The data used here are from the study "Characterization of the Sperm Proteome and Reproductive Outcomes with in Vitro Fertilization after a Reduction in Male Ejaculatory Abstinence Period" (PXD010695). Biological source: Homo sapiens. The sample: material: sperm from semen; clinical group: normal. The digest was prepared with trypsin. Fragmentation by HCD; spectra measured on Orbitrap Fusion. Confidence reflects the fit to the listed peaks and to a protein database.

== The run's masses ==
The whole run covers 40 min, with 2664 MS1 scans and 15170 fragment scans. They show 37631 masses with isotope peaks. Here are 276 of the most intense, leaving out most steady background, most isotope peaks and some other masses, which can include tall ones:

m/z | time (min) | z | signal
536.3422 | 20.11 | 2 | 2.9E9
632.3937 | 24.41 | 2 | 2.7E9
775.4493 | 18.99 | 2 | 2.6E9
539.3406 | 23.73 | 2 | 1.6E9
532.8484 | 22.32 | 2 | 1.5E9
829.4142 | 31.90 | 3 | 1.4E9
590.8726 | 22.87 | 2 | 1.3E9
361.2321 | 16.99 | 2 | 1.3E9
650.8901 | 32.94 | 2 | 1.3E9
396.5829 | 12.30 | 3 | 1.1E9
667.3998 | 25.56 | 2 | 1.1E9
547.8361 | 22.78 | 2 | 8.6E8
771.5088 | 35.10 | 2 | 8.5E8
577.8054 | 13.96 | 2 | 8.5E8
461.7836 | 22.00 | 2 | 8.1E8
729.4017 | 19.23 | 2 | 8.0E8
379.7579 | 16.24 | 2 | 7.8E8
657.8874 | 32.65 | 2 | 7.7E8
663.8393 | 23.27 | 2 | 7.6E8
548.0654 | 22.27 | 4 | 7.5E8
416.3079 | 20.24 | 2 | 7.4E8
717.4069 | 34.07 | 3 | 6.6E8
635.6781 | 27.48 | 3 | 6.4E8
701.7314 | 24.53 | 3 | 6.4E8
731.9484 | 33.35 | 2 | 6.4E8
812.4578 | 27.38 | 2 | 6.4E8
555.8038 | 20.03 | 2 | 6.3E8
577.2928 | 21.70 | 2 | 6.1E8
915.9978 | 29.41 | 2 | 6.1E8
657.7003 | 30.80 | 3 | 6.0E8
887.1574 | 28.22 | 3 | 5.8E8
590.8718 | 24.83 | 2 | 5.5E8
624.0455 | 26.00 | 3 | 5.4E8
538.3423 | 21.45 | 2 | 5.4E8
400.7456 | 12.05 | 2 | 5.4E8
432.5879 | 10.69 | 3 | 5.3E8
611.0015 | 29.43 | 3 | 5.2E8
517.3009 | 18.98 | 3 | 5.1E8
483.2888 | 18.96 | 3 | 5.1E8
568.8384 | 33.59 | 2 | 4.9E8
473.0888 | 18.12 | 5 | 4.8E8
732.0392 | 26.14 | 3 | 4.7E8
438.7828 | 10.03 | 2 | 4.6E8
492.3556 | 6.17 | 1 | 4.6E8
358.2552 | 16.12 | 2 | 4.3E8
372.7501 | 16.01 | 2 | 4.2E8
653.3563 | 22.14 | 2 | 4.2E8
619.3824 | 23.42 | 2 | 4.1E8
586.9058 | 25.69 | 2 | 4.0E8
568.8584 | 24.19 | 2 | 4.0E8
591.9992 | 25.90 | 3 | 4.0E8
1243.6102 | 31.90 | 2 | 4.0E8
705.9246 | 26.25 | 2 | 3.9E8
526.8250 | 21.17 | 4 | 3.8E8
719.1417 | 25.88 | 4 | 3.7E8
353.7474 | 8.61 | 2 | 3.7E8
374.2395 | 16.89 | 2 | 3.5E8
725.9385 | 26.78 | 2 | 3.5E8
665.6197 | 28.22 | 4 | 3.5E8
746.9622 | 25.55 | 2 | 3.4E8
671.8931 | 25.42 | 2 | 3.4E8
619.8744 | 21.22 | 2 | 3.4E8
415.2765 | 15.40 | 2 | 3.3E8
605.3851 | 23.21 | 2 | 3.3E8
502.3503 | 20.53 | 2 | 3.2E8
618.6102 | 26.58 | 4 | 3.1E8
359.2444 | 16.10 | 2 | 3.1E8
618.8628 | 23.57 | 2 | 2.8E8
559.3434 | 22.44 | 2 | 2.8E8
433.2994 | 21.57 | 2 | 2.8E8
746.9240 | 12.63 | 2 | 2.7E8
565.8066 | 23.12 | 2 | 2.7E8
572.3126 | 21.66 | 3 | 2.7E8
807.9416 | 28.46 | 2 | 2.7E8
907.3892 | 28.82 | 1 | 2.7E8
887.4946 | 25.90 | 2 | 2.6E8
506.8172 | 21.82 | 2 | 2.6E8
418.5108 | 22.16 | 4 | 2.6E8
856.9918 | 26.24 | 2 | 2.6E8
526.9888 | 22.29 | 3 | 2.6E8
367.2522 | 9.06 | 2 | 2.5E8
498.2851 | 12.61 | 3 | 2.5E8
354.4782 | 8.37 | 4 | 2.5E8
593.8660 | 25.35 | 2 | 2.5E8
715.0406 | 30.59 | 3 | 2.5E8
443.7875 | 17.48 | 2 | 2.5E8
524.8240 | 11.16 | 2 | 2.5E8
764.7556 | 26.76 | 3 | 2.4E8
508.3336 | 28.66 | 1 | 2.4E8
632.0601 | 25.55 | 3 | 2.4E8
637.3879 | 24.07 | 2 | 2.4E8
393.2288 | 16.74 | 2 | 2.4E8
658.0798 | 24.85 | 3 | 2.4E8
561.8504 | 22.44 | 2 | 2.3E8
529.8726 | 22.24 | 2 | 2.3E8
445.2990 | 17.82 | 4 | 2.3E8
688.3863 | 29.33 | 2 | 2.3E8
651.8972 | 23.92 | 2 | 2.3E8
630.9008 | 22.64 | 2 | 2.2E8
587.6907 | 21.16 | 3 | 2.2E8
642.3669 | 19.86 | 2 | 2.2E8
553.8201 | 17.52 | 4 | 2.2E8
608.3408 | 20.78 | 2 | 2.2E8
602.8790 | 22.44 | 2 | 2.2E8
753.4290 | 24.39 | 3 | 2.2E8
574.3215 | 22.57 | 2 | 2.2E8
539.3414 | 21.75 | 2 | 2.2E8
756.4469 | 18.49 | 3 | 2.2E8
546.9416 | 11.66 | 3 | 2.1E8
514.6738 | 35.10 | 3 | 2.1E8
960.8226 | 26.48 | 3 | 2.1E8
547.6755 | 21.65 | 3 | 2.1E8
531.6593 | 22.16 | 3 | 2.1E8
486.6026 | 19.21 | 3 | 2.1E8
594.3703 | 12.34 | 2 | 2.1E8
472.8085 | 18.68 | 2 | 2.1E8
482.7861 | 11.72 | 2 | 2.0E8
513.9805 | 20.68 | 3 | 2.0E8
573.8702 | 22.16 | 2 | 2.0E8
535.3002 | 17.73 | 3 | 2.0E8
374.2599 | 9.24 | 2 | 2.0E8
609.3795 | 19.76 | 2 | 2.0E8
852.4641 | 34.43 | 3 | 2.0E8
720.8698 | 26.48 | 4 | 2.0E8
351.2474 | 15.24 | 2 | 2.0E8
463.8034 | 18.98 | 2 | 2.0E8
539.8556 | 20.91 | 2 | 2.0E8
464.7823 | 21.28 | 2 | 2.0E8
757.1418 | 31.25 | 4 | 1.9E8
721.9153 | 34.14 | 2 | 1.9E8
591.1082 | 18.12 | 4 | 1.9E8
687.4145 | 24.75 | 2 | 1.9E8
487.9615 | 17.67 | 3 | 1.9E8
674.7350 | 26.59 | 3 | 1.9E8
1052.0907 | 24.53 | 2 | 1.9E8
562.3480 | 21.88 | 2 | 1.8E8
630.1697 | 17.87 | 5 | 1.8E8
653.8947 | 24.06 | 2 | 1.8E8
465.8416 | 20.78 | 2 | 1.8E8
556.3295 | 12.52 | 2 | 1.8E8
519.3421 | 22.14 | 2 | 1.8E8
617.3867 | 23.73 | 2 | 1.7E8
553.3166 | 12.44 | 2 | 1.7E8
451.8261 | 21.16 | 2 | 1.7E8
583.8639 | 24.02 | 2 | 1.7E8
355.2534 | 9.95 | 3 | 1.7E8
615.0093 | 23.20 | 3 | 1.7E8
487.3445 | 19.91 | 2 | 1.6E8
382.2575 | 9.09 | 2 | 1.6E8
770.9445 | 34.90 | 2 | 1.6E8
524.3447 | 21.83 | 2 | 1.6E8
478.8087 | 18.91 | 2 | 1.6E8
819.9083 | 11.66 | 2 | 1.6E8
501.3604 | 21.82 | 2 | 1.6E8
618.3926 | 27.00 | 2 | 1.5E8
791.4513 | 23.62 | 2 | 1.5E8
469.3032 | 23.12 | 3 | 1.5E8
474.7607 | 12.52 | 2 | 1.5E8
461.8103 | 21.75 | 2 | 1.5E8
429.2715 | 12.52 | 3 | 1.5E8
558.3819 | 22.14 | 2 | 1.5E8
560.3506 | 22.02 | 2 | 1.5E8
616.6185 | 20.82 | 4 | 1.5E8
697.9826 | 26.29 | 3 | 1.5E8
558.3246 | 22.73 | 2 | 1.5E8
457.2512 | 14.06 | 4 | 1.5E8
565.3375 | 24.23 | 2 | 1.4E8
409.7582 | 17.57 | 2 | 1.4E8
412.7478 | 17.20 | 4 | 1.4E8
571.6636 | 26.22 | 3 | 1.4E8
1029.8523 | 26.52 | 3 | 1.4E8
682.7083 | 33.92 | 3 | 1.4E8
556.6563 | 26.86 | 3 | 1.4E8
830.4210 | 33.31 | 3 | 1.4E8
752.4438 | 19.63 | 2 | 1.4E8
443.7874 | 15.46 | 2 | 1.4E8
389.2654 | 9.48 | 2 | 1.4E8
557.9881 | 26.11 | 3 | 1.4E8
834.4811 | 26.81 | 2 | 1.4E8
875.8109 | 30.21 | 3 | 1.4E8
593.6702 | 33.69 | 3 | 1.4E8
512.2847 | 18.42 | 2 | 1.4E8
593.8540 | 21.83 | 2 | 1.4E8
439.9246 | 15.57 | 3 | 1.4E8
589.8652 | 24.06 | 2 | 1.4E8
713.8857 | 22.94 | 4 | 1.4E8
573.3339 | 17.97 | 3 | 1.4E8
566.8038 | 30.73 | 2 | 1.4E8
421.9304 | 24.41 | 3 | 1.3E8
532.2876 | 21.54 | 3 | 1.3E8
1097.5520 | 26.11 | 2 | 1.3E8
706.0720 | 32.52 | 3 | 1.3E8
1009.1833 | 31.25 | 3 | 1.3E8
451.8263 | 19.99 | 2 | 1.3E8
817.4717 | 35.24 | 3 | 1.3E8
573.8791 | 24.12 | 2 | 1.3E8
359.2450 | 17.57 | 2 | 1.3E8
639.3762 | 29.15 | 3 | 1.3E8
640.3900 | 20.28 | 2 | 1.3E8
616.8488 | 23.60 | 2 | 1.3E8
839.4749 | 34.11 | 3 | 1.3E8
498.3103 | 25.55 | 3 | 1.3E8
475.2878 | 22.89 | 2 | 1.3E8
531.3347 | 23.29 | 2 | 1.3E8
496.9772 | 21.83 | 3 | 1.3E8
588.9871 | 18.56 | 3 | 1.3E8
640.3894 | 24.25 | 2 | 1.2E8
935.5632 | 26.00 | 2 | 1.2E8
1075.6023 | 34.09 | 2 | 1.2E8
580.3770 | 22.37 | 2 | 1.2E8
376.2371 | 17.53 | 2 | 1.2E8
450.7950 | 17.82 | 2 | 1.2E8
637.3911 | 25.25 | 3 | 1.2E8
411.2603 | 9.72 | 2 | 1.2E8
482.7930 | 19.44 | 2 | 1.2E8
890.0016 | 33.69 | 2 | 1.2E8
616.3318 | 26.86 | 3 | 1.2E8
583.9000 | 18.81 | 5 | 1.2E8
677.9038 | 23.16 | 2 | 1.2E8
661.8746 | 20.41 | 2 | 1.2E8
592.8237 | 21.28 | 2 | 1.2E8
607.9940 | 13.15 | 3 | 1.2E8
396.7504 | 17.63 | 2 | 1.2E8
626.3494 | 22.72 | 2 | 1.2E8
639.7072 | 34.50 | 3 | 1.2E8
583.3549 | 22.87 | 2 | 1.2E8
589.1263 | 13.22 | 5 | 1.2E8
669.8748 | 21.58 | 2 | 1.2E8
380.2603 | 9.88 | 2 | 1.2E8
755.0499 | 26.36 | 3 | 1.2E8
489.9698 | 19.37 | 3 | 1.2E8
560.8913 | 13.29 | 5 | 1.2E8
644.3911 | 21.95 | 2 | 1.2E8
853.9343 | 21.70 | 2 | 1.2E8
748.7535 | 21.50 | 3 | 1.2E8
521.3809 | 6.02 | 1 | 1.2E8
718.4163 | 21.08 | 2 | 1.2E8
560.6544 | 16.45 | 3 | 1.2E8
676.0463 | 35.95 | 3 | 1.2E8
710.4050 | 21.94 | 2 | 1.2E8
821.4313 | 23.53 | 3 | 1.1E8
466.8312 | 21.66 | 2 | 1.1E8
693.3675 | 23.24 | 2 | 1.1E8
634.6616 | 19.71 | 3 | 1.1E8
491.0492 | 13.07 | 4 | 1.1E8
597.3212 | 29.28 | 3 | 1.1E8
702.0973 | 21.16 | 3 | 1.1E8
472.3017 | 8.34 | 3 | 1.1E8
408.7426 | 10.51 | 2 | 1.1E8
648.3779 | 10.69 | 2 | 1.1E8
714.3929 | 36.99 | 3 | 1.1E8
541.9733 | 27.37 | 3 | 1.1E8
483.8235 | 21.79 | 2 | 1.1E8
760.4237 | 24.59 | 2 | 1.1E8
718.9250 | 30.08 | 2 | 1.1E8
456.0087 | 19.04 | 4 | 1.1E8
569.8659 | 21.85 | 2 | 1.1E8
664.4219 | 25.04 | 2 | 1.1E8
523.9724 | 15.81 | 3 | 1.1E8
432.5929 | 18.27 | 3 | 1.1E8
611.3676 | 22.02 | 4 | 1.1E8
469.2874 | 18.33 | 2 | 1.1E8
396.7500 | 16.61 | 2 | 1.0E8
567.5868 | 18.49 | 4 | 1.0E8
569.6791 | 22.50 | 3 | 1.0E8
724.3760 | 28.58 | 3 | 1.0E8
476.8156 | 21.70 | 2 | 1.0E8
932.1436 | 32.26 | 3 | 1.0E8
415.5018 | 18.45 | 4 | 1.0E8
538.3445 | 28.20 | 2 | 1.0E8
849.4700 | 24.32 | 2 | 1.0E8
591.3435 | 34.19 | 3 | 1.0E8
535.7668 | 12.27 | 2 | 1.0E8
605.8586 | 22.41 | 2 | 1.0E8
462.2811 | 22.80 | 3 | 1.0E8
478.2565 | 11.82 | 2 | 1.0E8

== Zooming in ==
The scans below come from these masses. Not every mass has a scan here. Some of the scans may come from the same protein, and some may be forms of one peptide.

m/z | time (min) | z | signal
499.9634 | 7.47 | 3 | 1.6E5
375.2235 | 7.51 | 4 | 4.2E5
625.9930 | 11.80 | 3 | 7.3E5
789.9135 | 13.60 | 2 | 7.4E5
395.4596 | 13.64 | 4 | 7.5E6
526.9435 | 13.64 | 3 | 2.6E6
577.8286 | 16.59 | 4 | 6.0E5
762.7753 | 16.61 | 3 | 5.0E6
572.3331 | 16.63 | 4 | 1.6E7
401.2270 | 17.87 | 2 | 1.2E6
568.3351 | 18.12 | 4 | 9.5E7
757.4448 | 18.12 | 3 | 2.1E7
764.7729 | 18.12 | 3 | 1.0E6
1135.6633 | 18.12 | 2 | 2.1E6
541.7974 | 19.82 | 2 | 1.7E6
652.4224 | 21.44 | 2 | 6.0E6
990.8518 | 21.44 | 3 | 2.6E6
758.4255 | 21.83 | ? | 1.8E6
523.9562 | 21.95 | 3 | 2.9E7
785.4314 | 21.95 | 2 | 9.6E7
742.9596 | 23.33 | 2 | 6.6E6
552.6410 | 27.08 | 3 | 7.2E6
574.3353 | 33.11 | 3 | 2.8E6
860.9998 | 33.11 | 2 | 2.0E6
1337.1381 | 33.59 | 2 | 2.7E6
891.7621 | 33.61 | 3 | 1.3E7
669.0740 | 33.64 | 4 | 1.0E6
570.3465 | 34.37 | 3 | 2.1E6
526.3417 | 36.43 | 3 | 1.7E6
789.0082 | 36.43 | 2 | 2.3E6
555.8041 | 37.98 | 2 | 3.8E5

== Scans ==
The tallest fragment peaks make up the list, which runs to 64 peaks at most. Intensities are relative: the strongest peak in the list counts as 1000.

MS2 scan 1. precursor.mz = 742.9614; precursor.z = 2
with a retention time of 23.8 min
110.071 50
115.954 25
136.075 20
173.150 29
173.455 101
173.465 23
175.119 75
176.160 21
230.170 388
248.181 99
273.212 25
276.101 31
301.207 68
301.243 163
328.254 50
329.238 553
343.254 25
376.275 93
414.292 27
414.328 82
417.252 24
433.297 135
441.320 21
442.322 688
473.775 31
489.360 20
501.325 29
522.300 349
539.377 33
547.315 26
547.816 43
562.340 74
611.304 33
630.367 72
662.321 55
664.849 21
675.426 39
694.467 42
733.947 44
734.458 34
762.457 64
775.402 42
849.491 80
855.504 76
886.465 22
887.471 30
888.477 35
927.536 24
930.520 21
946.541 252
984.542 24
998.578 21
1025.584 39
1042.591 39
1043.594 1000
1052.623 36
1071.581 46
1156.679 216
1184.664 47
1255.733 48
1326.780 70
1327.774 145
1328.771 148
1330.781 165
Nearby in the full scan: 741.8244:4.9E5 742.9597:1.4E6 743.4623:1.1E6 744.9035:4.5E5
Candidate: [+229.1629]-VLPPSSLEGK[+229.1629] (prob. 99%)
Ions assigned: cleaved tag = 230.170, a1 = 301.243, b1 = 329.238, y1 = 376.275, a2 = 414.328, y2 = 433.297, b2 = 442.322, y7 2+ = 473.775, y8 2+ = 522.300, b3 = 539.377, y3 = 562.340, int. PPSSLE = 611.304, y4 = 675.426, prec-H2O 2+ = 733.947, y5 = 762.457, y6 = 849.491, y7 = 946.541, y8-H2O = 1025.584, y8 = 1043.594, b8 = 1052.623, y9 = 1156.679

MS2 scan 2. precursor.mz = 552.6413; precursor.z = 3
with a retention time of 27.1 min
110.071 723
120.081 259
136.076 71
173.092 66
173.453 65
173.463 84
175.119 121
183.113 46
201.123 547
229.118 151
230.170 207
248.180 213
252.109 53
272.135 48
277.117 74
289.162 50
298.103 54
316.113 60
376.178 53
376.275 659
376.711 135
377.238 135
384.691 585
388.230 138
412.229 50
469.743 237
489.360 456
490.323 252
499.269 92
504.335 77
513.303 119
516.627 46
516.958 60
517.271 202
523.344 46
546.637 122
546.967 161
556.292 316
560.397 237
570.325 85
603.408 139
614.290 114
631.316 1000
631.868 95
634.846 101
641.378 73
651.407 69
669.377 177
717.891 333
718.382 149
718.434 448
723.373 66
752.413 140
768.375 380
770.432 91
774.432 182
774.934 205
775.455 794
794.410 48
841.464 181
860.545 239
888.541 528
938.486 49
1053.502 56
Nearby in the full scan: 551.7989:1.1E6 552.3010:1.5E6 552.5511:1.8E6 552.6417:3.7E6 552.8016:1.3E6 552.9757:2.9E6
Candidate: [+229.1629]-FLLDGLHNEVNR (prob. 99%)
Ions assigned: imm. H = 110.071, imm. F = 120.081, y1 = 175.119, int. LD-CO = 201.123, int. LD = 229.118, cleaved tag = 230.170, int. HN = 252.109, y2-NH3 = 272.135, y2 = 289.162, y6-NH3 2+ = 376.178, b1 = 377.238, y6 2+ = 384.691, y3 = 388.230, y8 2+ = 469.743, b2 = 490.323, b7 2+ = 513.303, y4 = 517.271, prec-H2O 3+ = 546.637, prec-NH3 3+ = 546.967, b8 2+ = 570.325, b3 = 603.408, y5-NH3 = 614.290, y5 = 631.316, b9 2+ = 634.846, b4 = 718.434, y6 = 768.375, b5 = 775.455, a6 = 860.545, b6 = 888.541, y8 = 938.486, y9 = 1053.502

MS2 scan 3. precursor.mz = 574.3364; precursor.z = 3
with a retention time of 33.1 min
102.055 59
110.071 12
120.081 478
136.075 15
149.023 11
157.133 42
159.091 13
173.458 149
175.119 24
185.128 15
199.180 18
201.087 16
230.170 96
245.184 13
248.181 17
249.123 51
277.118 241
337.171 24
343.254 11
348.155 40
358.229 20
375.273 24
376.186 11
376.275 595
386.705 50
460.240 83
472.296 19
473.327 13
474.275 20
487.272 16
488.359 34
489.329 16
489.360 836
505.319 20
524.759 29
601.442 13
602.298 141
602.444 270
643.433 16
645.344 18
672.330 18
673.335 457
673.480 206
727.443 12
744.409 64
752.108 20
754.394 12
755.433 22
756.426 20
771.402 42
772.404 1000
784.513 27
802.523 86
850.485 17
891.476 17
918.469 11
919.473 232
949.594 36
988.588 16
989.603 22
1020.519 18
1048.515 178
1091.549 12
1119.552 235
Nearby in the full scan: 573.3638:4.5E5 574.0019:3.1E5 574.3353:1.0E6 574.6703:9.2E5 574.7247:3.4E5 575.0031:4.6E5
Candidate: [+229.1629]-QEDAVFEAILK[+229.1629] (prob. 99%)
Ions assigned: imm. E = 102.055, imm. F = 120.081, int. AI-CO = 157.133, int. AI = 185.128, int. EA = 201.087, cleaved tag = 230.170, y2 2+ = 245.184, int. FE-CO = 249.123, int. FE = 277.118, int. FEA = 348.155, b1 = 358.229, int. VFE = 376.186, y1 = 376.275, b2 = 487.272, y2 = 489.360, b3 = 602.298, y3 = 602.444, a4 = 645.344, b4 = 673.335, y4 = 673.480, a5 = 744.409, b5-H2O = 754.394, b5 = 772.404, y5-H2O = 784.513, y5 = 802.523, a6 = 891.476, b6 = 919.473, y6 = 949.594, a7 = 1020.519, b7 = 1048.515, b8 = 1119.552

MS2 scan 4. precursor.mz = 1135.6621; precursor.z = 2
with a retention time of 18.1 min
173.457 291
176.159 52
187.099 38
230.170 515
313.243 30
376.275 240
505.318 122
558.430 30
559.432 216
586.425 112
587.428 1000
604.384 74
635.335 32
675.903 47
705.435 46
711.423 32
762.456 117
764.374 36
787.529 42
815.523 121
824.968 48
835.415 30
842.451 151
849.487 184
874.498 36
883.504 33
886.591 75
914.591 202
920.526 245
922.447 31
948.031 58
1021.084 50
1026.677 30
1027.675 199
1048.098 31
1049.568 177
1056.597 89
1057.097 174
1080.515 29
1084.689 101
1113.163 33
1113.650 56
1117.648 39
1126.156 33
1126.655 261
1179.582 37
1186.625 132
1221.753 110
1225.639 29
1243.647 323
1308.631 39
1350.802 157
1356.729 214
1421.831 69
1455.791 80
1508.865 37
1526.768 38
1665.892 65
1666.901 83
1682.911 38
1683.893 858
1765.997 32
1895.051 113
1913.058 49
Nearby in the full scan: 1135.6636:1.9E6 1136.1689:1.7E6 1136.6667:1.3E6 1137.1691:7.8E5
Candidate: [+229.1629]-K[+229.1629]PMVLGHEASGTVEK[+229.1629] (prob. 99%)
Ions assigned: cleaved tag = 230.170, y1 = 376.275, y2 = 505.318, a1 = 559.432, b1 = 587.428, y3 = 604.384, int. PMVLGH = 635.335, b8 2+ = 675.903, y4 = 705.435, b9 2+ = 711.423, y5 = 762.456, a3 = 787.529, b3 = 815.523, b12-H2O 2+ = 824.968, y14 2+ = 842.451, y6 = 849.487, b13-H2O 2+ = 874.498, b13 2+ = 883.504, a4 = 886.591, b4 = 914.591, y7 = 920.526, b14 2+ = 948.031, b5 = 1027.675, y8 = 1049.568, b6 = 1084.689, prec-H2O 2+ = 1126.655, y9 = 1186.625, b7 = 1221.753, y10-H2O = 1225.639, y10 = 1243.647, b8 = 1350.802, y11 = 1356.729, b9 = 1421.831, y12 = 1455.791, b10 = 1508.865, y14-H2O = 1665.892, y14-H2O M+1 = 1666.901, y14 = 1683.893, b13 = 1765.997, b14 = 1895.051

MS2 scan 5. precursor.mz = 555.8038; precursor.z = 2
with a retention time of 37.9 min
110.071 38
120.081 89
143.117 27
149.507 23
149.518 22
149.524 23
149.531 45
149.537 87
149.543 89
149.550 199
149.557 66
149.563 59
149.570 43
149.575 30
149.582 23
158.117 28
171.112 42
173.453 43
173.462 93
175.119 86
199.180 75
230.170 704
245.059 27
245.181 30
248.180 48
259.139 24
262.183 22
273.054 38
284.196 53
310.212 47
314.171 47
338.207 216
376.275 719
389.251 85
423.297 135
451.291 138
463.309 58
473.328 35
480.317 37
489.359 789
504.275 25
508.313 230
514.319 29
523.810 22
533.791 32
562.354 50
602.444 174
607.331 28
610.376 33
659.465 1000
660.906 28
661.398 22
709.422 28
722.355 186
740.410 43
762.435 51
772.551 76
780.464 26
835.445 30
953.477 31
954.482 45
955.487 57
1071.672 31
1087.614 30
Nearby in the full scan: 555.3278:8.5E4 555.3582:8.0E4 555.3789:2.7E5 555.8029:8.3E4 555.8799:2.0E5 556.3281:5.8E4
Candidate: [+229.1629]-TFEDITR (prob. 90%)
Ions assigned: imm. F = 120.081, y1 = 175.119, cleaved tag = 230.170, y2-NH3 = 259.139, y3 = 389.251, y4 = 504.275, b3 = 607.331, b4 = 722.355, b5 = 835.445

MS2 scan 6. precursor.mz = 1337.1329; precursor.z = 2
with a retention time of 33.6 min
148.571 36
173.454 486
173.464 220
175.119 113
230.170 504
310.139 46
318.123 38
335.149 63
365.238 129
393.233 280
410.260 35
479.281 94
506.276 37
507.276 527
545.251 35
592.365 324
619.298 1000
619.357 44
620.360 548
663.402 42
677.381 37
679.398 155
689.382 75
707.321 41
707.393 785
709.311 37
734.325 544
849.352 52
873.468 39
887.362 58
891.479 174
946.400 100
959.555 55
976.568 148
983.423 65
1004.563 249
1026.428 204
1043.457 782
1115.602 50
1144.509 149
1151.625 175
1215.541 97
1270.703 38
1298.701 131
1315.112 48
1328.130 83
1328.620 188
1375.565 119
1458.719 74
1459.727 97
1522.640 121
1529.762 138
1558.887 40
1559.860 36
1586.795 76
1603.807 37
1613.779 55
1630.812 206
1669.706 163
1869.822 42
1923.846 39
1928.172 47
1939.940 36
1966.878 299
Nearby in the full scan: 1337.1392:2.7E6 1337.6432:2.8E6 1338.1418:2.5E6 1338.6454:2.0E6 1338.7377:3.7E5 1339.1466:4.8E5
Candidate: [+229.1629]-YNLSPSIFFC[+57.0215]ATPPDDGNLC[+57.0215]R (prob. 99%)
Ions assigned: y1 = 175.119, cleaved tag = 230.170, int. PPD = 310.139, y2-NH3 = 318.123, y2 = 335.149, a1 = 365.238, b1 = 393.233, a2 = 479.281, b2 = 507.276, y4-NH3 = 545.251, a3 = 592.365, y5 = 619.298, b3 = 620.360, a4 = 679.398, b4-H2O = 689.382, b4 = 707.393, y6 = 734.325, y7 = 849.352, b6-H2O = 873.468, b6 = 891.479, y8 = 946.400, a7 = 976.568, b7 = 1004.563, y9-NH3 = 1026.428, y9 = 1043.457, y10 = 1144.509, b8 = 1151.625, y11 = 1215.541, a9 = 1270.703, b9 = 1298.701, prec-H2O 2+ = 1328.130, prec-NH3 2+ = 1328.620, y12 = 1375.565, b10 = 1458.719, b10 M+1 = 1459.727, y13 = 1522.640, b11 = 1529.762, b12-NH3 = 1613.779, b12 = 1630.812, y14 = 1669.706, y16 = 1869.822, b15 = 1939.940, y17 = 1966.878

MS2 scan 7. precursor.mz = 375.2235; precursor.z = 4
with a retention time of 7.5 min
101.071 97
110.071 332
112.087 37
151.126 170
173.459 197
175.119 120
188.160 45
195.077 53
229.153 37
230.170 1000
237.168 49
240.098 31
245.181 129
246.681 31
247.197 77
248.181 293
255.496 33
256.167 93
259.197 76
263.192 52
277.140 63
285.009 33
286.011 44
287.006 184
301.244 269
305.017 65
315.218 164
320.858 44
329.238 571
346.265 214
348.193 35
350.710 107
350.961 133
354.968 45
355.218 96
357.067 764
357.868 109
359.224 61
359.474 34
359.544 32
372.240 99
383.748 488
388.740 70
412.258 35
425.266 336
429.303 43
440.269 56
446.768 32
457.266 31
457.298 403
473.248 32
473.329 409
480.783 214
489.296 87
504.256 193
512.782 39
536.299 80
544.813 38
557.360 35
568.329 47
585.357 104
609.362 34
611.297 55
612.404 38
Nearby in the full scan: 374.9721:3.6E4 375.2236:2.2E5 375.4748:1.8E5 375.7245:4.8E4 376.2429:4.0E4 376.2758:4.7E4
Candidate: [+229.1629]-VQQM[+15.9949]HRPK[+229.1629] (prob. 99%)
Ions assigned: imm. Q = 101.071, imm. H = 110.071, imm. R-NH3 = 112.087, cleaved tag = 230.170, y2 2+ = 237.168, y4 3+ = 256.167, a1 = 301.244, y3 2+ = 315.218, b1 = 329.238, prec-CH4SO 4+ = 359.224, prec-CH4SO 4+ M+1 = 359.474, y4 2+ = 383.748, y5-CH4SO 2+ = 425.266, a2 = 429.303, b2-NH3 = 440.269, y5 2+ = 457.266, b2 = 457.298, y2 = 473.329, y6-NH3 2+ = 512.782, a3 = 557.360, b3-NH3 = 568.329, b3 = 585.357, y3-NH3 = 612.404

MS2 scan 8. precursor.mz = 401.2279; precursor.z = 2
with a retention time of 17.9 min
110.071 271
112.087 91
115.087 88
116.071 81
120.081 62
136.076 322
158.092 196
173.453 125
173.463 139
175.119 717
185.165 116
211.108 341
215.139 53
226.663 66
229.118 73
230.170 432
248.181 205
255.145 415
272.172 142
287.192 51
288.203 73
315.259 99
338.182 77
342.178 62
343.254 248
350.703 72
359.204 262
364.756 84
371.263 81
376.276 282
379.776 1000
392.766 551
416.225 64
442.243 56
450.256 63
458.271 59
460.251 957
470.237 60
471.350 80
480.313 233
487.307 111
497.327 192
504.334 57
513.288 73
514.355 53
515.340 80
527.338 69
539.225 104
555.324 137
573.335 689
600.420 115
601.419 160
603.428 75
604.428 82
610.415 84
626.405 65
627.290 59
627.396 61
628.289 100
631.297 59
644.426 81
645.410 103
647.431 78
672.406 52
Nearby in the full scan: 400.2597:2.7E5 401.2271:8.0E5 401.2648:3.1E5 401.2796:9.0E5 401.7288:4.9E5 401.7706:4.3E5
Candidate: [+42.0106]-SVLTSPR (prob. 99%)
Ions assigned: imm. R-NH3 = 112.087, y1-NH3 = 158.092, y1 = 175.119, b2-H2O = 211.108, b2 = 229.118, y2-NH3 = 255.145, y2 = 272.172, y3-NH3 = 342.178, y3 = 359.204, y4-H2O = 442.243, y4 = 460.251, y5-H2O = 555.324, y5 = 573.335, y6 = 672.406

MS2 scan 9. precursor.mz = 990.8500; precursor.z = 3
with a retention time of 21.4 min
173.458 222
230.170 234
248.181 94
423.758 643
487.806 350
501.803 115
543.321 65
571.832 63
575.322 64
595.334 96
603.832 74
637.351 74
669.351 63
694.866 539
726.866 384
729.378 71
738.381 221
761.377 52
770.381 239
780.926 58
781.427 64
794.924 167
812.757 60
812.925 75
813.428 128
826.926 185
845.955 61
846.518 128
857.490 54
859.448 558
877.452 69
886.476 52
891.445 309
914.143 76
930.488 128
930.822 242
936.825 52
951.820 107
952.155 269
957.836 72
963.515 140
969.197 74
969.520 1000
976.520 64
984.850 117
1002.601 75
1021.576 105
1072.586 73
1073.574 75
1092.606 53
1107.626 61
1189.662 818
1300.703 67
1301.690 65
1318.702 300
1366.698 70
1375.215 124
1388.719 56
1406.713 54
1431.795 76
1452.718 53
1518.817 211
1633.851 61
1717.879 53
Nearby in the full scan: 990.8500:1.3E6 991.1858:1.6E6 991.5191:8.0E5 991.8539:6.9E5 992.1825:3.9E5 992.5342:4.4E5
Candidate: [+229.1629]-SGK[+229.1629]DGVM[+15.9949]GMN[+0.9840]SIEPAK[+229.1629]ETTTNV (prob. 99%)
Ions assigned: cleaved tag = 230.170, b4 2+ = 423.758, b6 2+ = 501.803, b7 2+ = 575.322, y9 2+ = 595.334, b8 2+ = 603.832, b9 2+ = 669.351, b10 2+ = 726.866, b11-H2O 2+ = 761.377, b11 2+ = 770.381, b12 2+ = 826.926, b4 = 846.518, int. PAK[+229.1629]ETT = 857.490, b13 2+ = 891.445, prec-CH4SO 3+ = 969.520, prec-H2O 3+ = 984.850, b6 = 1002.601, y7 = 1021.576, y8 = 1092.606, y9 = 1189.662, y10-H2O = 1300.703, y10-NH3 = 1301.690, y10 = 1318.702, b10-CH4SO = 1388.719, y11 = 1431.795, b10 = 1452.718, y12 = 1518.817, y13 = 1633.851, b13-CH4SO = 1717.879

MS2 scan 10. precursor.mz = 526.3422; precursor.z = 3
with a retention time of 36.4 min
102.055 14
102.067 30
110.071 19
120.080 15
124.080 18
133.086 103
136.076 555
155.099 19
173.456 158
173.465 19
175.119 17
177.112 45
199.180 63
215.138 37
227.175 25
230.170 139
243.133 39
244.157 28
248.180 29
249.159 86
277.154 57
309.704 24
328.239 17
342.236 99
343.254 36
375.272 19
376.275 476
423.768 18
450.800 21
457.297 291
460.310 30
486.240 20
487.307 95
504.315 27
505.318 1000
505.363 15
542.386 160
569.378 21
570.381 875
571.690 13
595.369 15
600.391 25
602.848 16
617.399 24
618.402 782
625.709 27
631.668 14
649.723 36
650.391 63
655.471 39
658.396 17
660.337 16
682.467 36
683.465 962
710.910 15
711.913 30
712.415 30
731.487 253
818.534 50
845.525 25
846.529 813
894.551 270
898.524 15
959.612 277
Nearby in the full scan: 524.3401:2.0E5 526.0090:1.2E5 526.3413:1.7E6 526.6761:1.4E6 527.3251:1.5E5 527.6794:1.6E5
Candidate: [+229.1629]-LNIIYLLEK[+229.1629] (prob. 99%)
Ions assigned: imm. E = 102.055, imm. Y = 136.076, int. II-CO = 199.180, int. LE-CO = 215.138, int. II = 227.175, cleaved tag = 230.170, int. LE = 243.133, y2-H2O 2+ = 244.157, int. IY-CO = 249.159, int. IY = 277.154, y3 2+ = 309.704, b1 = 343.254, y1 = 376.275, b2 = 457.297, y2-H2O = 487.307, y6 2+ = 504.315, y2 = 505.318, a3 = 542.386, b3 = 570.381, y3-H2O = 600.391, y3 = 618.402, a4 = 655.471, b4 = 683.465, y4 = 731.487, a5 = 818.534, b5 = 846.529, y5 = 894.551, b6 = 959.612

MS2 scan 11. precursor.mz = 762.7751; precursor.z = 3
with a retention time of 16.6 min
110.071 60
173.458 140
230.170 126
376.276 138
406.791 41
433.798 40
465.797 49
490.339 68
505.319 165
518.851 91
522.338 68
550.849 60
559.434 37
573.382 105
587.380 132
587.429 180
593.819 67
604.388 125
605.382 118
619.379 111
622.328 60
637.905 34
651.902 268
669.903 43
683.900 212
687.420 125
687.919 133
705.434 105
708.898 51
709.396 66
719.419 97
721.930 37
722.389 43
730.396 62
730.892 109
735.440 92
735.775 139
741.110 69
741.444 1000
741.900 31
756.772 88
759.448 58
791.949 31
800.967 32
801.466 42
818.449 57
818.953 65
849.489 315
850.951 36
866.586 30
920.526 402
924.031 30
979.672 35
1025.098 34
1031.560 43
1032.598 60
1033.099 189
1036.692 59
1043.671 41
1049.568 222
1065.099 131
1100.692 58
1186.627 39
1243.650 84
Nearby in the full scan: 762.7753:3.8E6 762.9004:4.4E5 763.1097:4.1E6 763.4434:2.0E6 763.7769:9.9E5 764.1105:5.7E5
Relative to scan 4, the neutral mass is about 15.99 Da heavier. The peaks in common include scan 4's y2, y3, y4, y6, y7, y8, y9 and y10. Moved by the same mass, divided by the ion's charge: scan 4's b5 to 1043.671, b6 to 1100.692, b8 2+ to 683.900, b9 2+ to 719.419.
Candidate: [+229.1629]-K[+229.1629]PM[+15.9949]VLGHEASGTVEK[+229.1629] (prob. 99%)
Ions assigned: imm. H = 110.071, cleaved tag = 230.170, y1 = 376.276, b4 2+ = 465.797, y2 = 505.319, b5 2+ = 522.338, b6 2+ = 550.849, a1 = 559.434, b1 = 587.429, y9 2+ = 593.819, y3 = 604.388, b7 2+ = 619.379, y10 2+ = 622.328, b8 2+ = 683.900, y4-H2O = 687.420, y4 = 705.434, b9 2+ = 719.419, prec-CH4SO 3+ = 741.444, prec-H2O 3+ = 756.772, y6 = 849.489, b4-CH4SO = 866.586, y7 = 920.526, b5-CH4SO = 979.672, y8-H2O = 1031.560, b6-CH4SO = 1036.692, b5 = 1043.671, y8 = 1049.568, b6 = 1100.692, y9 = 1186.627, y10 = 1243.650

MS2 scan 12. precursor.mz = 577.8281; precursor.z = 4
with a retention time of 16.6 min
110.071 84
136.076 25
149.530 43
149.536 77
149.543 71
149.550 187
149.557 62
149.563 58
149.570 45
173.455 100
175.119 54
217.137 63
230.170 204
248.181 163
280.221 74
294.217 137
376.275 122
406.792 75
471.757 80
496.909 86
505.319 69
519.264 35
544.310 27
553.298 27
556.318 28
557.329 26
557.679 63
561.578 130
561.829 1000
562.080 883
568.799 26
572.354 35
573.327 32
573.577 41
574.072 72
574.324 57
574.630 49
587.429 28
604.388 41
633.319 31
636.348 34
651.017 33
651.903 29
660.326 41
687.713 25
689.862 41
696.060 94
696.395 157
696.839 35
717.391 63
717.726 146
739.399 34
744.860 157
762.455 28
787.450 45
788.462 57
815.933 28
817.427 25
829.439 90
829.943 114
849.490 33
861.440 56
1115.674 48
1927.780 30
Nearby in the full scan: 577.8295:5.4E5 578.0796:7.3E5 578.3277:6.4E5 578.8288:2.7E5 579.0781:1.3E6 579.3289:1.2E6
Candidate: [+229.1629]-K[+229.1629]PM[+15.9949]VLGHEASGTVEK[+229.1629] with a sodium ion in place of a proton (+21.982 Da); the site is not settled (prob. 40%) or something unlisted (prob. 60%)
Ions assigned: imm. H = 110.071, cleaved tag = 230.170, b1 2+ = 294.217, y1 = 376.275, y2 = 505.319, prec-CH4SO 4+ = 561.829, prec-CH4SO 4+ M+1 = 562.080, prec-H2O 4+ = 573.327, prec-NH3 4+ = 573.577, y14 3+ = 574.630, b1 = 587.429, y3 = 604.388, y10 2+ = 633.319, y11 2+ = 689.862, y12 2+ = 739.399, y5 = 762.455, y14-CH4SO 2+ = 829.439, y14-CH4SO 2+ M+1 = 829.943, y6 = 849.490, y14 2+ = 861.440

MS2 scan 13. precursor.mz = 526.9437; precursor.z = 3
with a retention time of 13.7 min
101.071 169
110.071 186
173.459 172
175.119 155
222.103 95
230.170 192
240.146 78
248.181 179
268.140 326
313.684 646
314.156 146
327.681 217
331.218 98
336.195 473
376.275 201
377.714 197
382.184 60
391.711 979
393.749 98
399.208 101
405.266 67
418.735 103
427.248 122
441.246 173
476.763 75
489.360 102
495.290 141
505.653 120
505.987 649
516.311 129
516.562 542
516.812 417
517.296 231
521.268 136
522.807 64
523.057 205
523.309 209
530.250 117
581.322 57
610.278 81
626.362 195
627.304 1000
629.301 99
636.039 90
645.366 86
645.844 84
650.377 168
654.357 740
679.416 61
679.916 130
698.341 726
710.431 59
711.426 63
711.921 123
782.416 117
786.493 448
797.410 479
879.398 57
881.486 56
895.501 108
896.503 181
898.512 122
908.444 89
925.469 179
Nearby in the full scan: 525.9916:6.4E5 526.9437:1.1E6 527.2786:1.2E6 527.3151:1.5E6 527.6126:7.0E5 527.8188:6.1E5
Candidate: [+229.1629]-TWHQVAPMHSR (prob. 99%)
Ions assigned: imm. Q = 101.071, imm. H = 110.071, y1 = 175.119, cleaved tag = 230.170, y5 2+ = 314.156, b3 2+ = 327.681, b1 = 331.218, y3-NH3 = 382.184, b4 2+ = 391.711, y3 = 399.208, b5 2+ = 441.246, b6 2+ = 476.763, b2 = 517.296, prec-NH3 3+ = 521.268, y4 = 530.250, y5-NH3 = 610.278, a3 = 626.362, y5 = 627.304, b3 = 654.357, y6 = 698.341, b4 = 782.416, y7 = 797.410, b5 = 881.486, y8-NH3 = 908.444, y8 = 925.469

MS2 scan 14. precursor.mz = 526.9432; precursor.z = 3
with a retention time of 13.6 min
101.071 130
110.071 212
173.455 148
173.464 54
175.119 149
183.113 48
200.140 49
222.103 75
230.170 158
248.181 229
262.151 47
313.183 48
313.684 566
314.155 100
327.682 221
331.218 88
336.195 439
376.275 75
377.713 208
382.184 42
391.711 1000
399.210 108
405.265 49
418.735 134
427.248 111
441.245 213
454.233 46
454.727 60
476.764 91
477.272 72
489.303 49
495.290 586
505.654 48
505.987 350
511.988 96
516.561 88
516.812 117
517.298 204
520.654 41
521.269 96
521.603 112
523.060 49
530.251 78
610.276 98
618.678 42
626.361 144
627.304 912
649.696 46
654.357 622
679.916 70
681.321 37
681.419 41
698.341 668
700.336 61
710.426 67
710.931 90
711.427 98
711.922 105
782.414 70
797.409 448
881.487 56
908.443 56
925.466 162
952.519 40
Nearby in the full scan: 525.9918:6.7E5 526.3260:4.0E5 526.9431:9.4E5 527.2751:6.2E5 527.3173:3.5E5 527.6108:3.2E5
The same precursor as scan 13 and at about the same time. The peaks in common include that scan's y1, y3, y4, y5, y5 2+, y6, y7 and y8.
Candidate: [+229.1629]-TWHQVAPMHSR (prob. 99%)
Ions assigned: imm. Q = 101.071, imm. H = 110.071, y1 = 175.119, cleaved tag = 230.170, y2 = 262.151, y5 2+ = 314.155, b3 2+ = 327.682, b1 = 331.218, y3-NH3 = 382.184, b4 2+ = 391.711, y3 = 399.210, b5 2+ = 441.245, y8-H2O 2+ = 454.233, y8-NH3 2+ = 454.727, b6 2+ = 476.764, a2 = 489.303, b2 = 517.298, prec-NH3 3+ = 521.269, prec-NH3 3+ M+1 = 521.603, y4 = 530.251, y5-NH3 = 610.276, a3 = 626.361, y5 = 627.304, b3 = 654.357, y6 = 698.341, b4 = 782.414, y7 = 797.409, b5 = 881.487, y8-NH3 = 908.443, y8 = 925.466, b6 = 952.519

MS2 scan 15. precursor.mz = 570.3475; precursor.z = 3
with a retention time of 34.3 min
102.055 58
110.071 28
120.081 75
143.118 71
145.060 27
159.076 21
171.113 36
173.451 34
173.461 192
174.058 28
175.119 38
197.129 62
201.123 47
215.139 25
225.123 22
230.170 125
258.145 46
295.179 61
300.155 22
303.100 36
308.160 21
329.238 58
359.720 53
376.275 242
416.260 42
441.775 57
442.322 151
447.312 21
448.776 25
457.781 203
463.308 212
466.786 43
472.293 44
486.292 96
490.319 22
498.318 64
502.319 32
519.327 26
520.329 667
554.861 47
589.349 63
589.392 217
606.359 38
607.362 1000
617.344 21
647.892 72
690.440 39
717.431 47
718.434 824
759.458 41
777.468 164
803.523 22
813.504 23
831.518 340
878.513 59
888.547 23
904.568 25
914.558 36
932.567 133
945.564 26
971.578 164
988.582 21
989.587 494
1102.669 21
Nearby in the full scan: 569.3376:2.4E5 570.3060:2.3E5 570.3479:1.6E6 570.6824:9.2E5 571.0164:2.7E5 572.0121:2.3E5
Candidate: [+229.1629]-VLFELTGLSGSK[+229.1629] (prob. 99%)
Ions assigned: imm. E = 102.055, imm. F = 120.081, int. GL-CO = 143.118, int. SG = 145.060, int. TG = 159.076, int. GL = 171.113, int. LT-H2O = 197.129, int. LS = 201.123, int. LT = 215.139, cleaved tag = 230.170, int. GLS = 258.145, y4-H2O 2+ = 295.179, b1 = 329.238, y1 = 376.275, b2 = 442.322, y2 = 463.308, y3-H2O = 502.319, y3 = 520.329, y4-H2O = 589.349, b3 = 589.392, y4 = 607.362, a4 = 690.440, b4 = 718.434, y6-H2O = 759.458, y6 = 777.468, a5 = 803.523, b5-H2O = 813.504, b5 = 831.518, y7 = 878.513, a6 = 904.568, b6-H2O = 914.558, b6 = 932.567, b7-H2O = 971.578, b7 = 989.587, b8 = 1102.669

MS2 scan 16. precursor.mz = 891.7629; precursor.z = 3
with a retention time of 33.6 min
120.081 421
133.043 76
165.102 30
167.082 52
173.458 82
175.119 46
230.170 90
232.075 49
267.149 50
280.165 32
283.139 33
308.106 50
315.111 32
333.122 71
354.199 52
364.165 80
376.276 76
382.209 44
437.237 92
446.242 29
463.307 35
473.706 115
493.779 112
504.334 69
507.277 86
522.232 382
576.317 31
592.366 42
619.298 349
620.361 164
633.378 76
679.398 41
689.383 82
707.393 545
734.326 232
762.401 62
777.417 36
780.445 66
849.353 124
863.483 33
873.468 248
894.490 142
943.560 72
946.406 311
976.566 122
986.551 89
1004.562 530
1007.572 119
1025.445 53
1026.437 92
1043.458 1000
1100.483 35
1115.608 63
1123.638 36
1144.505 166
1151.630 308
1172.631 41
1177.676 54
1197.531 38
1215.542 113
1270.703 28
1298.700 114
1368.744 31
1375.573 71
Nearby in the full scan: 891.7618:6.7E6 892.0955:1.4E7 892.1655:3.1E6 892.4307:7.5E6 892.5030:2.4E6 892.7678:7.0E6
The same neutral mass as scan 6, in a different charge state and at about the same time. The peaks in common include scan 6's y5, y6, y7, y8, y9, y10, y11 and y12.
Candidate: [+229.1629]-YNLSPSIFFC[+57.0215]ATPPDDGNLC[+57.0215]R (prob. 99%)
Ions assigned: imm. F = 120.081, imm. C(cam) = 133.043, y1 = 175.119, cleaved tag = 230.170, int. C[+57.0215]A = 232.075, int. FC[+57.0215] = 308.106, int. C[+57.0215]AT-H2O = 315.111, int. C[+57.0215]AT = 333.122, y8 2+ = 473.706, b2 = 507.277, y9 2+ = 522.232, a3 = 592.366, y5 = 619.298, b3 = 620.361, a4 = 679.398, b4-H2O = 689.383, b4 = 707.393, y6 = 734.326, y7 = 849.353, b6-H2O = 873.468, y8 = 946.406, a7 = 976.566, b7-H2O = 986.551, b7 = 1004.562, y9-H2O = 1025.445, y9-NH3 = 1026.437, y9 = 1043.458, a8 = 1123.638, y10 = 1144.505, b8 = 1151.630, y11-H2O = 1197.531, y11 = 1215.542, a9 = 1270.703, b9 = 1298.700, y12 = 1375.573

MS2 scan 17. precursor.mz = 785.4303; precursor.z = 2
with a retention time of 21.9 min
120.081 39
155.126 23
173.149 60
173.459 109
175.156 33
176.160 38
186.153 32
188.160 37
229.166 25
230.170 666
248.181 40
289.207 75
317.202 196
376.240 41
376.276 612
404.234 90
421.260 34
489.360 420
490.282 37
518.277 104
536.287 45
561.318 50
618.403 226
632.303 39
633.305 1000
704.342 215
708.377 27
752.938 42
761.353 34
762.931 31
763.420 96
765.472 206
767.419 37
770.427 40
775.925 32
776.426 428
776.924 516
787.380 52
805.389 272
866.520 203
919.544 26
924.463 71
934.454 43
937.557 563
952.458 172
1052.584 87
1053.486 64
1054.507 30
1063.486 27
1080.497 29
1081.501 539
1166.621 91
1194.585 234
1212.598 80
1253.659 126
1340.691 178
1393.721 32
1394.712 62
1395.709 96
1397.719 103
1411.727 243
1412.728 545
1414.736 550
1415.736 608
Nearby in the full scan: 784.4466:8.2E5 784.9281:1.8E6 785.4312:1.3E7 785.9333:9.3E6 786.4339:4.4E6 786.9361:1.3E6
Candidate: [+229.1629]-SSNDATFEIK[+229.1629] (prob. 99%)
Ions assigned: imm. F = 120.081, cleaved tag = 230.170, a1 = 289.207, b1 = 317.202, a2 = 376.240, y1 = 376.276, b2 = 404.234, y2 = 489.360, a3 = 490.282, b3 = 518.277, y3 = 618.403, b4 = 633.305, b5 = 704.342, y4 = 765.472, prec-H2O 2+ = 776.426, prec-NH3 2+ = 776.924, b6-H2O = 787.380, b6 = 805.389, y5 = 866.520, y6-H2O = 919.544, a7 = 924.463, b7-H2O = 934.454, y6 = 937.557, b7 = 952.458, y7 = 1052.584, b8-H2O = 1063.486, b8 = 1081.501, y8 = 1166.621, b9 = 1194.585, y9 = 1253.659

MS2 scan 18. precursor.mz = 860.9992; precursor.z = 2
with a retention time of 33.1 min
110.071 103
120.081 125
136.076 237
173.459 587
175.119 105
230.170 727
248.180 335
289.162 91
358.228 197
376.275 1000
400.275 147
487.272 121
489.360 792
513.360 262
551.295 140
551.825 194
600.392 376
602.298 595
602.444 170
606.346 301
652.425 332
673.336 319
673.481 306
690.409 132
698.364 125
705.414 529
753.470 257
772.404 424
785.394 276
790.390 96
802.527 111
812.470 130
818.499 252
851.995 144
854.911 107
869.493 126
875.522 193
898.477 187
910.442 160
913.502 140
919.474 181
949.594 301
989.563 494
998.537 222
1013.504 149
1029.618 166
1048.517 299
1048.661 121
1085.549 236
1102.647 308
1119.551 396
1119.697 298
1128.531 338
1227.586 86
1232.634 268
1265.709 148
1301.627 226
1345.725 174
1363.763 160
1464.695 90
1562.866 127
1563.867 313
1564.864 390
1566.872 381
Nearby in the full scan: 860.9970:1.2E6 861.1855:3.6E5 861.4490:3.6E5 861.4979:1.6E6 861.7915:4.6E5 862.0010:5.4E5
The same neutral mass as scan 3, in a different charge state and at about the same time. Recurring here: scan 3's b7, b8, y1, y2, y3, y4, y5 and y6.
Candidate: [+229.1629]-QEDAVFEAILK[+229.1629] (prob. 99%)
Ions assigned: imm. F = 120.081, cleaved tag = 230.170, b1 = 358.228, y1 = 376.275, b2 = 487.272, y2 = 489.360, b3 = 602.298, y3 = 602.444, b4 = 673.336, y4 = 673.481, b5 = 772.404, y5 = 802.527, prec-H2O 2+ = 851.995, b6 = 919.474, y6 = 949.594, b7 = 1048.517, y7 = 1048.661, b8 = 1119.551, y8 = 1119.697, b9 = 1232.634, b10 = 1345.725, y10 = 1363.763

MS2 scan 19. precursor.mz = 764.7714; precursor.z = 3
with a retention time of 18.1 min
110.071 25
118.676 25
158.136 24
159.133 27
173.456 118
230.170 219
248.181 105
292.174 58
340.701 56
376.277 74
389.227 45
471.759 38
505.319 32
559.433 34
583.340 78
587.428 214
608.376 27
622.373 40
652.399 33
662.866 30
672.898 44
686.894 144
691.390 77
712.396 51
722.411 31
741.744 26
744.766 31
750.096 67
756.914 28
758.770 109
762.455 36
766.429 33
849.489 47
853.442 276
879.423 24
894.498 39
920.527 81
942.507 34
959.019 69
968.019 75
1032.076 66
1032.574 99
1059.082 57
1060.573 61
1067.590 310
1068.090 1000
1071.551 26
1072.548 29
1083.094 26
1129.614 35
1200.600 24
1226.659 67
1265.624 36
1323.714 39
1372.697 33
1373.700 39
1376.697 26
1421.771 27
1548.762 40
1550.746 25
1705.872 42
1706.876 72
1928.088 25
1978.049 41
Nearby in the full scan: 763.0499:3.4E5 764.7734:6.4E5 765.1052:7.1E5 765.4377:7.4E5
Against scan 4, this peptide measures about 21.98 Da heavier. The peaks in common include that scan's b1, y1, y2, y5, y6 and y7. Shifted by that mass, divided by the ion's charge: scan 4's b8 2+ to 686.894, b9 2+ to 722.411, b13 2+ to 894.498, b14 2+ to 959.019, y8 to 1071.551.
Candidate: [+229.1629]-K[+229.1629]PMVLGHEASGTVEK[+229.1629] with a sodium ion in place of a proton (+21.982 Da) (unlocalised) (prob. 90%)
Ions assigned: imm. H = 110.071, cleaved tag = 230.170, y1 = 376.277, y2 = 505.319, a1 = 559.433, b1 = 587.428, b8 2+ = 686.894, b9 2+ = 722.411, prec-H2O 3+ = 758.770, y5 = 762.455, y6 = 849.489, y14 2+ = 853.442, b13 2+ = 894.498, y7 = 920.527, b14 2+ = 959.019, y8 = 1071.551, y8 M+1 = 1072.548, y10 = 1265.624, y14 = 1705.872, y14 M+1 = 1706.876

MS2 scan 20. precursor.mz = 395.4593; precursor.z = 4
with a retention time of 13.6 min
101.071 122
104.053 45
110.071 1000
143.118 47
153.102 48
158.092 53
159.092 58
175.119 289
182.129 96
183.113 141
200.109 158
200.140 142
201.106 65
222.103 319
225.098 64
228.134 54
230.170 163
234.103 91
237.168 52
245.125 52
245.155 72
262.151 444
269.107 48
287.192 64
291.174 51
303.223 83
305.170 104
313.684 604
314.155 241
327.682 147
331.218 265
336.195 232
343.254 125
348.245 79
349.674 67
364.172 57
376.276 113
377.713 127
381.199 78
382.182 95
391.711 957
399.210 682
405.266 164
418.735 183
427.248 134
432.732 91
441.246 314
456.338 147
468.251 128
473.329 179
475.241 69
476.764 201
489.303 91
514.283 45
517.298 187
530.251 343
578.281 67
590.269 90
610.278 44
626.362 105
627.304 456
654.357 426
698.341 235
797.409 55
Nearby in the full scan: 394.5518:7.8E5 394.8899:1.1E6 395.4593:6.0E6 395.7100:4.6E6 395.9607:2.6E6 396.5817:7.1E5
Same neutral mass as scan 14, in a different charge state and at about the same time. The peaks in common include scan 14's y1, y2, y3, y4, y5, y5 2+, y6 and y7.
Candidate: [+229.1629]-TWHQVAPMHSR (prob. 99%)
Ions assigned: imm. Q = 101.071, imm. M = 104.053, imm. H = 110.071, y1-NH3 = 158.092, imm. W = 159.092, y1 = 175.119, y3 2+ = 200.109, int. QV-CO = 200.140, int. HS = 225.098, int. QV = 228.134, cleaved tag = 230.170, y2-NH3 = 245.125, y2 = 262.151, int. MH = 269.107, a1 = 303.223, y5 2+ = 314.155, b3 2+ = 327.682, b1 = 331.218, y6 2+ = 349.674, y3-H2O = 381.199, y3-NH3 = 382.182, b4 2+ = 391.711, y3 = 399.210, b5-NH3 2+ = 432.732, b5 2+ = 441.246, b6-NH3 2+ = 468.251, b6 2+ = 476.764, a2 = 489.303, b2 = 517.298, y4 = 530.251, y5-NH3 = 610.278, a3 = 626.362, y5 = 627.304, b3 = 654.357, y6 = 698.341, y7 = 797.409

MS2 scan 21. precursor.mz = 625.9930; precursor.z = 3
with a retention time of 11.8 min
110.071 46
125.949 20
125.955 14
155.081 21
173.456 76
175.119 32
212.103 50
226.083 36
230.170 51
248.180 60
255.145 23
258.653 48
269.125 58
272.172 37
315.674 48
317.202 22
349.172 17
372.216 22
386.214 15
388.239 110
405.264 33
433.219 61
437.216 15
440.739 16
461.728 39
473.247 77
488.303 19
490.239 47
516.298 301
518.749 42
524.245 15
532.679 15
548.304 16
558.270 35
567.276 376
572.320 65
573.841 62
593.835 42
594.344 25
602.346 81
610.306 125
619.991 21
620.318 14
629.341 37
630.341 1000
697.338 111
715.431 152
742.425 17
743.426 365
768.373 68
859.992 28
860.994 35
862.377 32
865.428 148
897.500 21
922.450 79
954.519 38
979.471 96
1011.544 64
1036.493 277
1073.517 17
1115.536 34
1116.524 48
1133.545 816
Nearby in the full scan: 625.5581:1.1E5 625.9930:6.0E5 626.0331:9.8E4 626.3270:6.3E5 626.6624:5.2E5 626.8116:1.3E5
Candidate: [+229.1629]-SAQNLPGGGPASHSNPR (prob. 99%)
Ions assigned: imm. H = 110.071, int. PG = 155.081, y1 = 175.119, int. NP = 212.103, cleaved tag = 230.170, y2-NH3 = 255.145, int. PGGG = 269.125, y2 = 272.172, b1 = 317.202, y6 2+ = 349.172, y3 = 386.214, b2 = 388.239, y8 2+ = 433.219, int. PGGGPA = 437.216, y9 2+ = 461.728, y4 = 473.247, a3 = 488.303, y10 2+ = 490.239, b3 = 516.298, y11 2+ = 518.749, y12-H2O 2+ = 558.270, y12 2+ = 567.276, a4 = 602.346, y5 = 610.306, prec-H2O 3+ = 619.991, prec-NH3 3+ = 620.318, b4 = 630.341, y6 = 697.338, a5 = 715.431, b5 = 743.426, y7 = 768.373, y8 = 865.428, b7 = 897.500, y9 = 922.450, b8 = 954.519, y10 = 979.471, b9 = 1011.544, y11 = 1036.493, y12-H2O = 1115.536, y12-NH3 = 1116.524, y12 = 1133.545

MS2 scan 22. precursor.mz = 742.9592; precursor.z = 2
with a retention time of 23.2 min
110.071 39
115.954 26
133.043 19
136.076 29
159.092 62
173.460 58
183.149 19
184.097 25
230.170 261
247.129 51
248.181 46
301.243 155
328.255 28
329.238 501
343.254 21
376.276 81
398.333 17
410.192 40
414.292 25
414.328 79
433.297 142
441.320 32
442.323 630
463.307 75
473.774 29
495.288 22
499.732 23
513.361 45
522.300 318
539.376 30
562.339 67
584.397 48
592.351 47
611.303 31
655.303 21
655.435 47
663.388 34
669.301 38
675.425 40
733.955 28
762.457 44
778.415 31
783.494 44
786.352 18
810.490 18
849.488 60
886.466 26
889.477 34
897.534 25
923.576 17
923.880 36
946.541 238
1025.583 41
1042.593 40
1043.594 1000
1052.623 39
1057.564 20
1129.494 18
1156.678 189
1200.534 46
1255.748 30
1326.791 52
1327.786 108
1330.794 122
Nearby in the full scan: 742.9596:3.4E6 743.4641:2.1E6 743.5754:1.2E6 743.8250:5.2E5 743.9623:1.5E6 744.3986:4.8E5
Same precursor as scan 1. Shared peaks include that scan's y4, y5, y6, y7, y7 2+, y8, y8 2+ and y9.
Candidate: [+229.1629]-VLPPSSLEGK[+229.1629] (prob. 99%)
Ions assigned: cleaved tag = 230.170, a1 = 301.243, b1 = 329.238, y1 = 376.276, a2 = 414.328, y2 = 433.297, b2 = 442.323, y7 2+ = 473.774, y8 2+ = 522.300, b3 = 539.376, y3 = 562.339, int. PPSSLE = 611.303, y4 = 675.425, prec-H2O 2+ = 733.955, y5 = 762.457, b6 = 810.490, y6 = 849.488, b7 = 923.576, y7 = 946.541, y8-H2O = 1025.583, y8 = 1043.594, b8 = 1052.623, y9 = 1156.678

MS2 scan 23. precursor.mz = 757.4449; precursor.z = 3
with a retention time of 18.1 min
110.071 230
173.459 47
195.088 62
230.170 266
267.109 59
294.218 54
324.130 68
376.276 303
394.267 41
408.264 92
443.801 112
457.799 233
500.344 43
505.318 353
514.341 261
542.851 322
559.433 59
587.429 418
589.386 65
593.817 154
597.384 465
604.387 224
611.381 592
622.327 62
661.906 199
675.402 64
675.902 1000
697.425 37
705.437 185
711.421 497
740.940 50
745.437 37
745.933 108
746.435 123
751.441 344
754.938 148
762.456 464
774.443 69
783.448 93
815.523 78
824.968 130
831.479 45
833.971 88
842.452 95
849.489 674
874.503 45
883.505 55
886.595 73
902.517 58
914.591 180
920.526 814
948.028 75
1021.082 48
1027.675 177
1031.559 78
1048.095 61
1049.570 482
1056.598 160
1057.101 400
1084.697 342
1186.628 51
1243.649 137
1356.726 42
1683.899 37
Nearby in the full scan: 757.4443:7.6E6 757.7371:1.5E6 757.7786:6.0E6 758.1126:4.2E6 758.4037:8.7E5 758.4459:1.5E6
Same neutral mass as scan 4, in a different charge state and at about the same time. Recurring here: scan 4's y6, y7, y8, y9, y10, y11, y14 and y14 2+.
Candidate: [+229.1629]-K[+229.1629]PMVLGHEASGTVEK[+229.1629] (prob. 99%)
Ions assigned: imm. H = 110.071, int. GH = 195.088, cleaved tag = 230.170, int. HE = 267.109, b1 2+ = 294.218, int. GHE = 324.130, y1 = 376.276, b3 2+ = 408.264, b4 2+ = 457.799, y2 = 505.318, b5 2+ = 514.341, b6 2+ = 542.851, a1 = 559.433, b1 = 587.429, y9 2+ = 593.817, y3 = 604.387, b7 2+ = 611.381, y10 2+ = 622.327, b8 2+ = 675.902, y4 = 705.437, b9 2+ = 711.421, y5-NH3 = 745.437, b10-H2O 2+ = 745.933, b10-H2O 2+ M+1 = 746.435, prec-H2O 3+ = 751.441, b10 2+ = 754.938, y5 = 762.456, b11-H2O 2+ = 774.443, b11 2+ = 783.448, b3 = 815.523, b12-H2O 2+ = 824.968, y6-H2O = 831.479, b12 2+ = 833.971, y14 2+ = 842.452, y6 = 849.489, b13-H2O 2+ = 874.503, b13 2+ = 883.505, a4 = 886.595, y7-H2O = 902.517, b4 = 914.591, y7 = 920.526, b14 2+ = 948.028, b5 = 1027.675, y8-H2O = 1031.559, y8 = 1049.570, b6 = 1084.697, y9 = 1186.628, y10 = 1243.649, y11 = 1356.726, y14 = 1683.899

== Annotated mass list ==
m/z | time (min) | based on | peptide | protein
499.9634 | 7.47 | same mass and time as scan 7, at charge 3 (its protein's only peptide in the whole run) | [+229.1629]-VQQM[+15.9949]HRPK[+229.1629] | ATXN3 (rests on one peptide)
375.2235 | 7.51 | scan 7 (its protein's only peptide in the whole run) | [+229.1629]-VQQM[+15.9949]HRPK[+229.1629] | ATXN3 (rests on one peptide)
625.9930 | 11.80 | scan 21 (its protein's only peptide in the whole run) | [+229.1629]-SAQNLPGGGPASHSNPR | CEP41 (rests on one peptide)
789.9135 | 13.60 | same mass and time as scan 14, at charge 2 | [+229.1629]-TWHQVAPMHSR | KLHL10
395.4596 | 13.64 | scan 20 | [+229.1629]-TWHQVAPMHSR | KLHL10
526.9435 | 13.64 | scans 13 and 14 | [+229.1629]-TWHQVAPMHSR | KLHL10
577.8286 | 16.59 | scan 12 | [+229.1629]-K[+229.1629]PM[+15.9949]VLGHEASGTVEK[+229.1629] + a sodium ion in place of a proton (+21.982 Da) (site open) (only a guess) | SORD, if the peptide is right
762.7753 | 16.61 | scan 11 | [+229.1629]-K[+229.1629]PM[+15.9949]VLGHEASGTVEK[+229.1629] | SORD
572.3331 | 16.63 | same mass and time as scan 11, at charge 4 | [+229.1629]-K[+229.1629]PM[+15.9949]VLGHEASGTVEK[+229.1629] | SORD
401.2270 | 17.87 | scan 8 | [+42.0106]-SVLTSPR | CFAP61
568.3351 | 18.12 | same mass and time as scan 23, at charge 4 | [+229.1629]-K[+229.1629]PMVLGHEASGTVEK[+229.1629] | SORD
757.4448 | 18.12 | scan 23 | [+229.1629]-K[+229.1629]PMVLGHEASGTVEK[+229.1629] | SORD
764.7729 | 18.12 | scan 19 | [+229.1629]-K[+229.1629]PMVLGHEASGTVEK[+229.1629] with a sodium ion in place of a proton (+21.982 Da); the site is not settled | SORD
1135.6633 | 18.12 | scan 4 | [+229.1629]-K[+229.1629]PMVLGHEASGTVEK[+229.1629] | SORD
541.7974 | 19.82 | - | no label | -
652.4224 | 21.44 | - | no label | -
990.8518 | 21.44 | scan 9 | [+229.1629]-SGK[+229.1629]DGVM[+15.9949]GMN[+0.9840]SIEPAK[+229.1629]ETTTNV | SLC2A14
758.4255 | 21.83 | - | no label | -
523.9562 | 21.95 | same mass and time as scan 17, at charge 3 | [+229.1629]-SSNDATFEIK[+229.1629] | PDHA2
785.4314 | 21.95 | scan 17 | [+229.1629]-SSNDATFEIK[+229.1629] | PDHA2
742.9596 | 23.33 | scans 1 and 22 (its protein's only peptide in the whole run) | [+229.1629]-VLPPSSLEGK[+229.1629] | TCP11 (rests on one peptide)
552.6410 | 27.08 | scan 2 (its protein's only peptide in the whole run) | [+229.1629]-FLLDGLHNEVNR | USP2 (rests on one peptide)
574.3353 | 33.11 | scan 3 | [+229.1629]-QEDAVFEAILK[+229.1629] | KLHL10
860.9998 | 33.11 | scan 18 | [+229.1629]-QEDAVFEAILK[+229.1629] | KLHL10
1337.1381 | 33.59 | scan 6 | [+229.1629]-YNLSPSIFFC[+57.0215]ATPPDDGNLC[+57.0215]R | SORD
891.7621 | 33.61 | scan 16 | [+229.1629]-YNLSPSIFFC[+57.0215]ATPPDDGNLC[+57.0215]R | SORD
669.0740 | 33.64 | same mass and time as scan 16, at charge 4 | [+229.1629]-YNLSPSIFFC[+57.0215]ATPPDDGNLC[+57.0215]R | SORD
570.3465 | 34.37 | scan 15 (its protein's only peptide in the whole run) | [+229.1629]-VLFELTGLSGSK[+229.1629] | a variant or close relative of AP1M2 (rests on one peptide)
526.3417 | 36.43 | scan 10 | [+229.1629]-LNIIYLLEK[+229.1629] | CFAP61
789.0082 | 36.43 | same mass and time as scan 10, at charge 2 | [+229.1629]-LNIIYLLEK[+229.1629] | CFAP61
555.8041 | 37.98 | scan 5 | [+229.1629]-TFEDITR | SLC2A14 (or a close relative)

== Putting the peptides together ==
- Scans 3, 13, 14, 18 and 20: 2 peptides of Kelch-like protein 10 (KLHL10, Q6JEL2). These scans cover residues 199-209 and 365-375 of its 608 residues.
- Scans 4, 6, 11, 16, 19 and 23: 2 peptides of Sorbitol dehydrogenase (SORD, Q00796). These scans cover residues 64-78 and 111-131 of its 357 residues. Scan 12 may belong here too.
- Scans 5 and 9: 2 peptides of Solute carrier family 2, facilitated glucose transporter member 14 (SLC2A14, Q8TDB8). These scans cover residues 481-487 and 499-520 of its 520 residues. 1 of the peptides could also come from a close relative.
- Scans 8 and 10: 2 peptides of Cilia- and flagella-associated protein 61 (CFAP61, Q8NHU2). These scans cover residues 2-8 and 42-50 of its 1237 residues.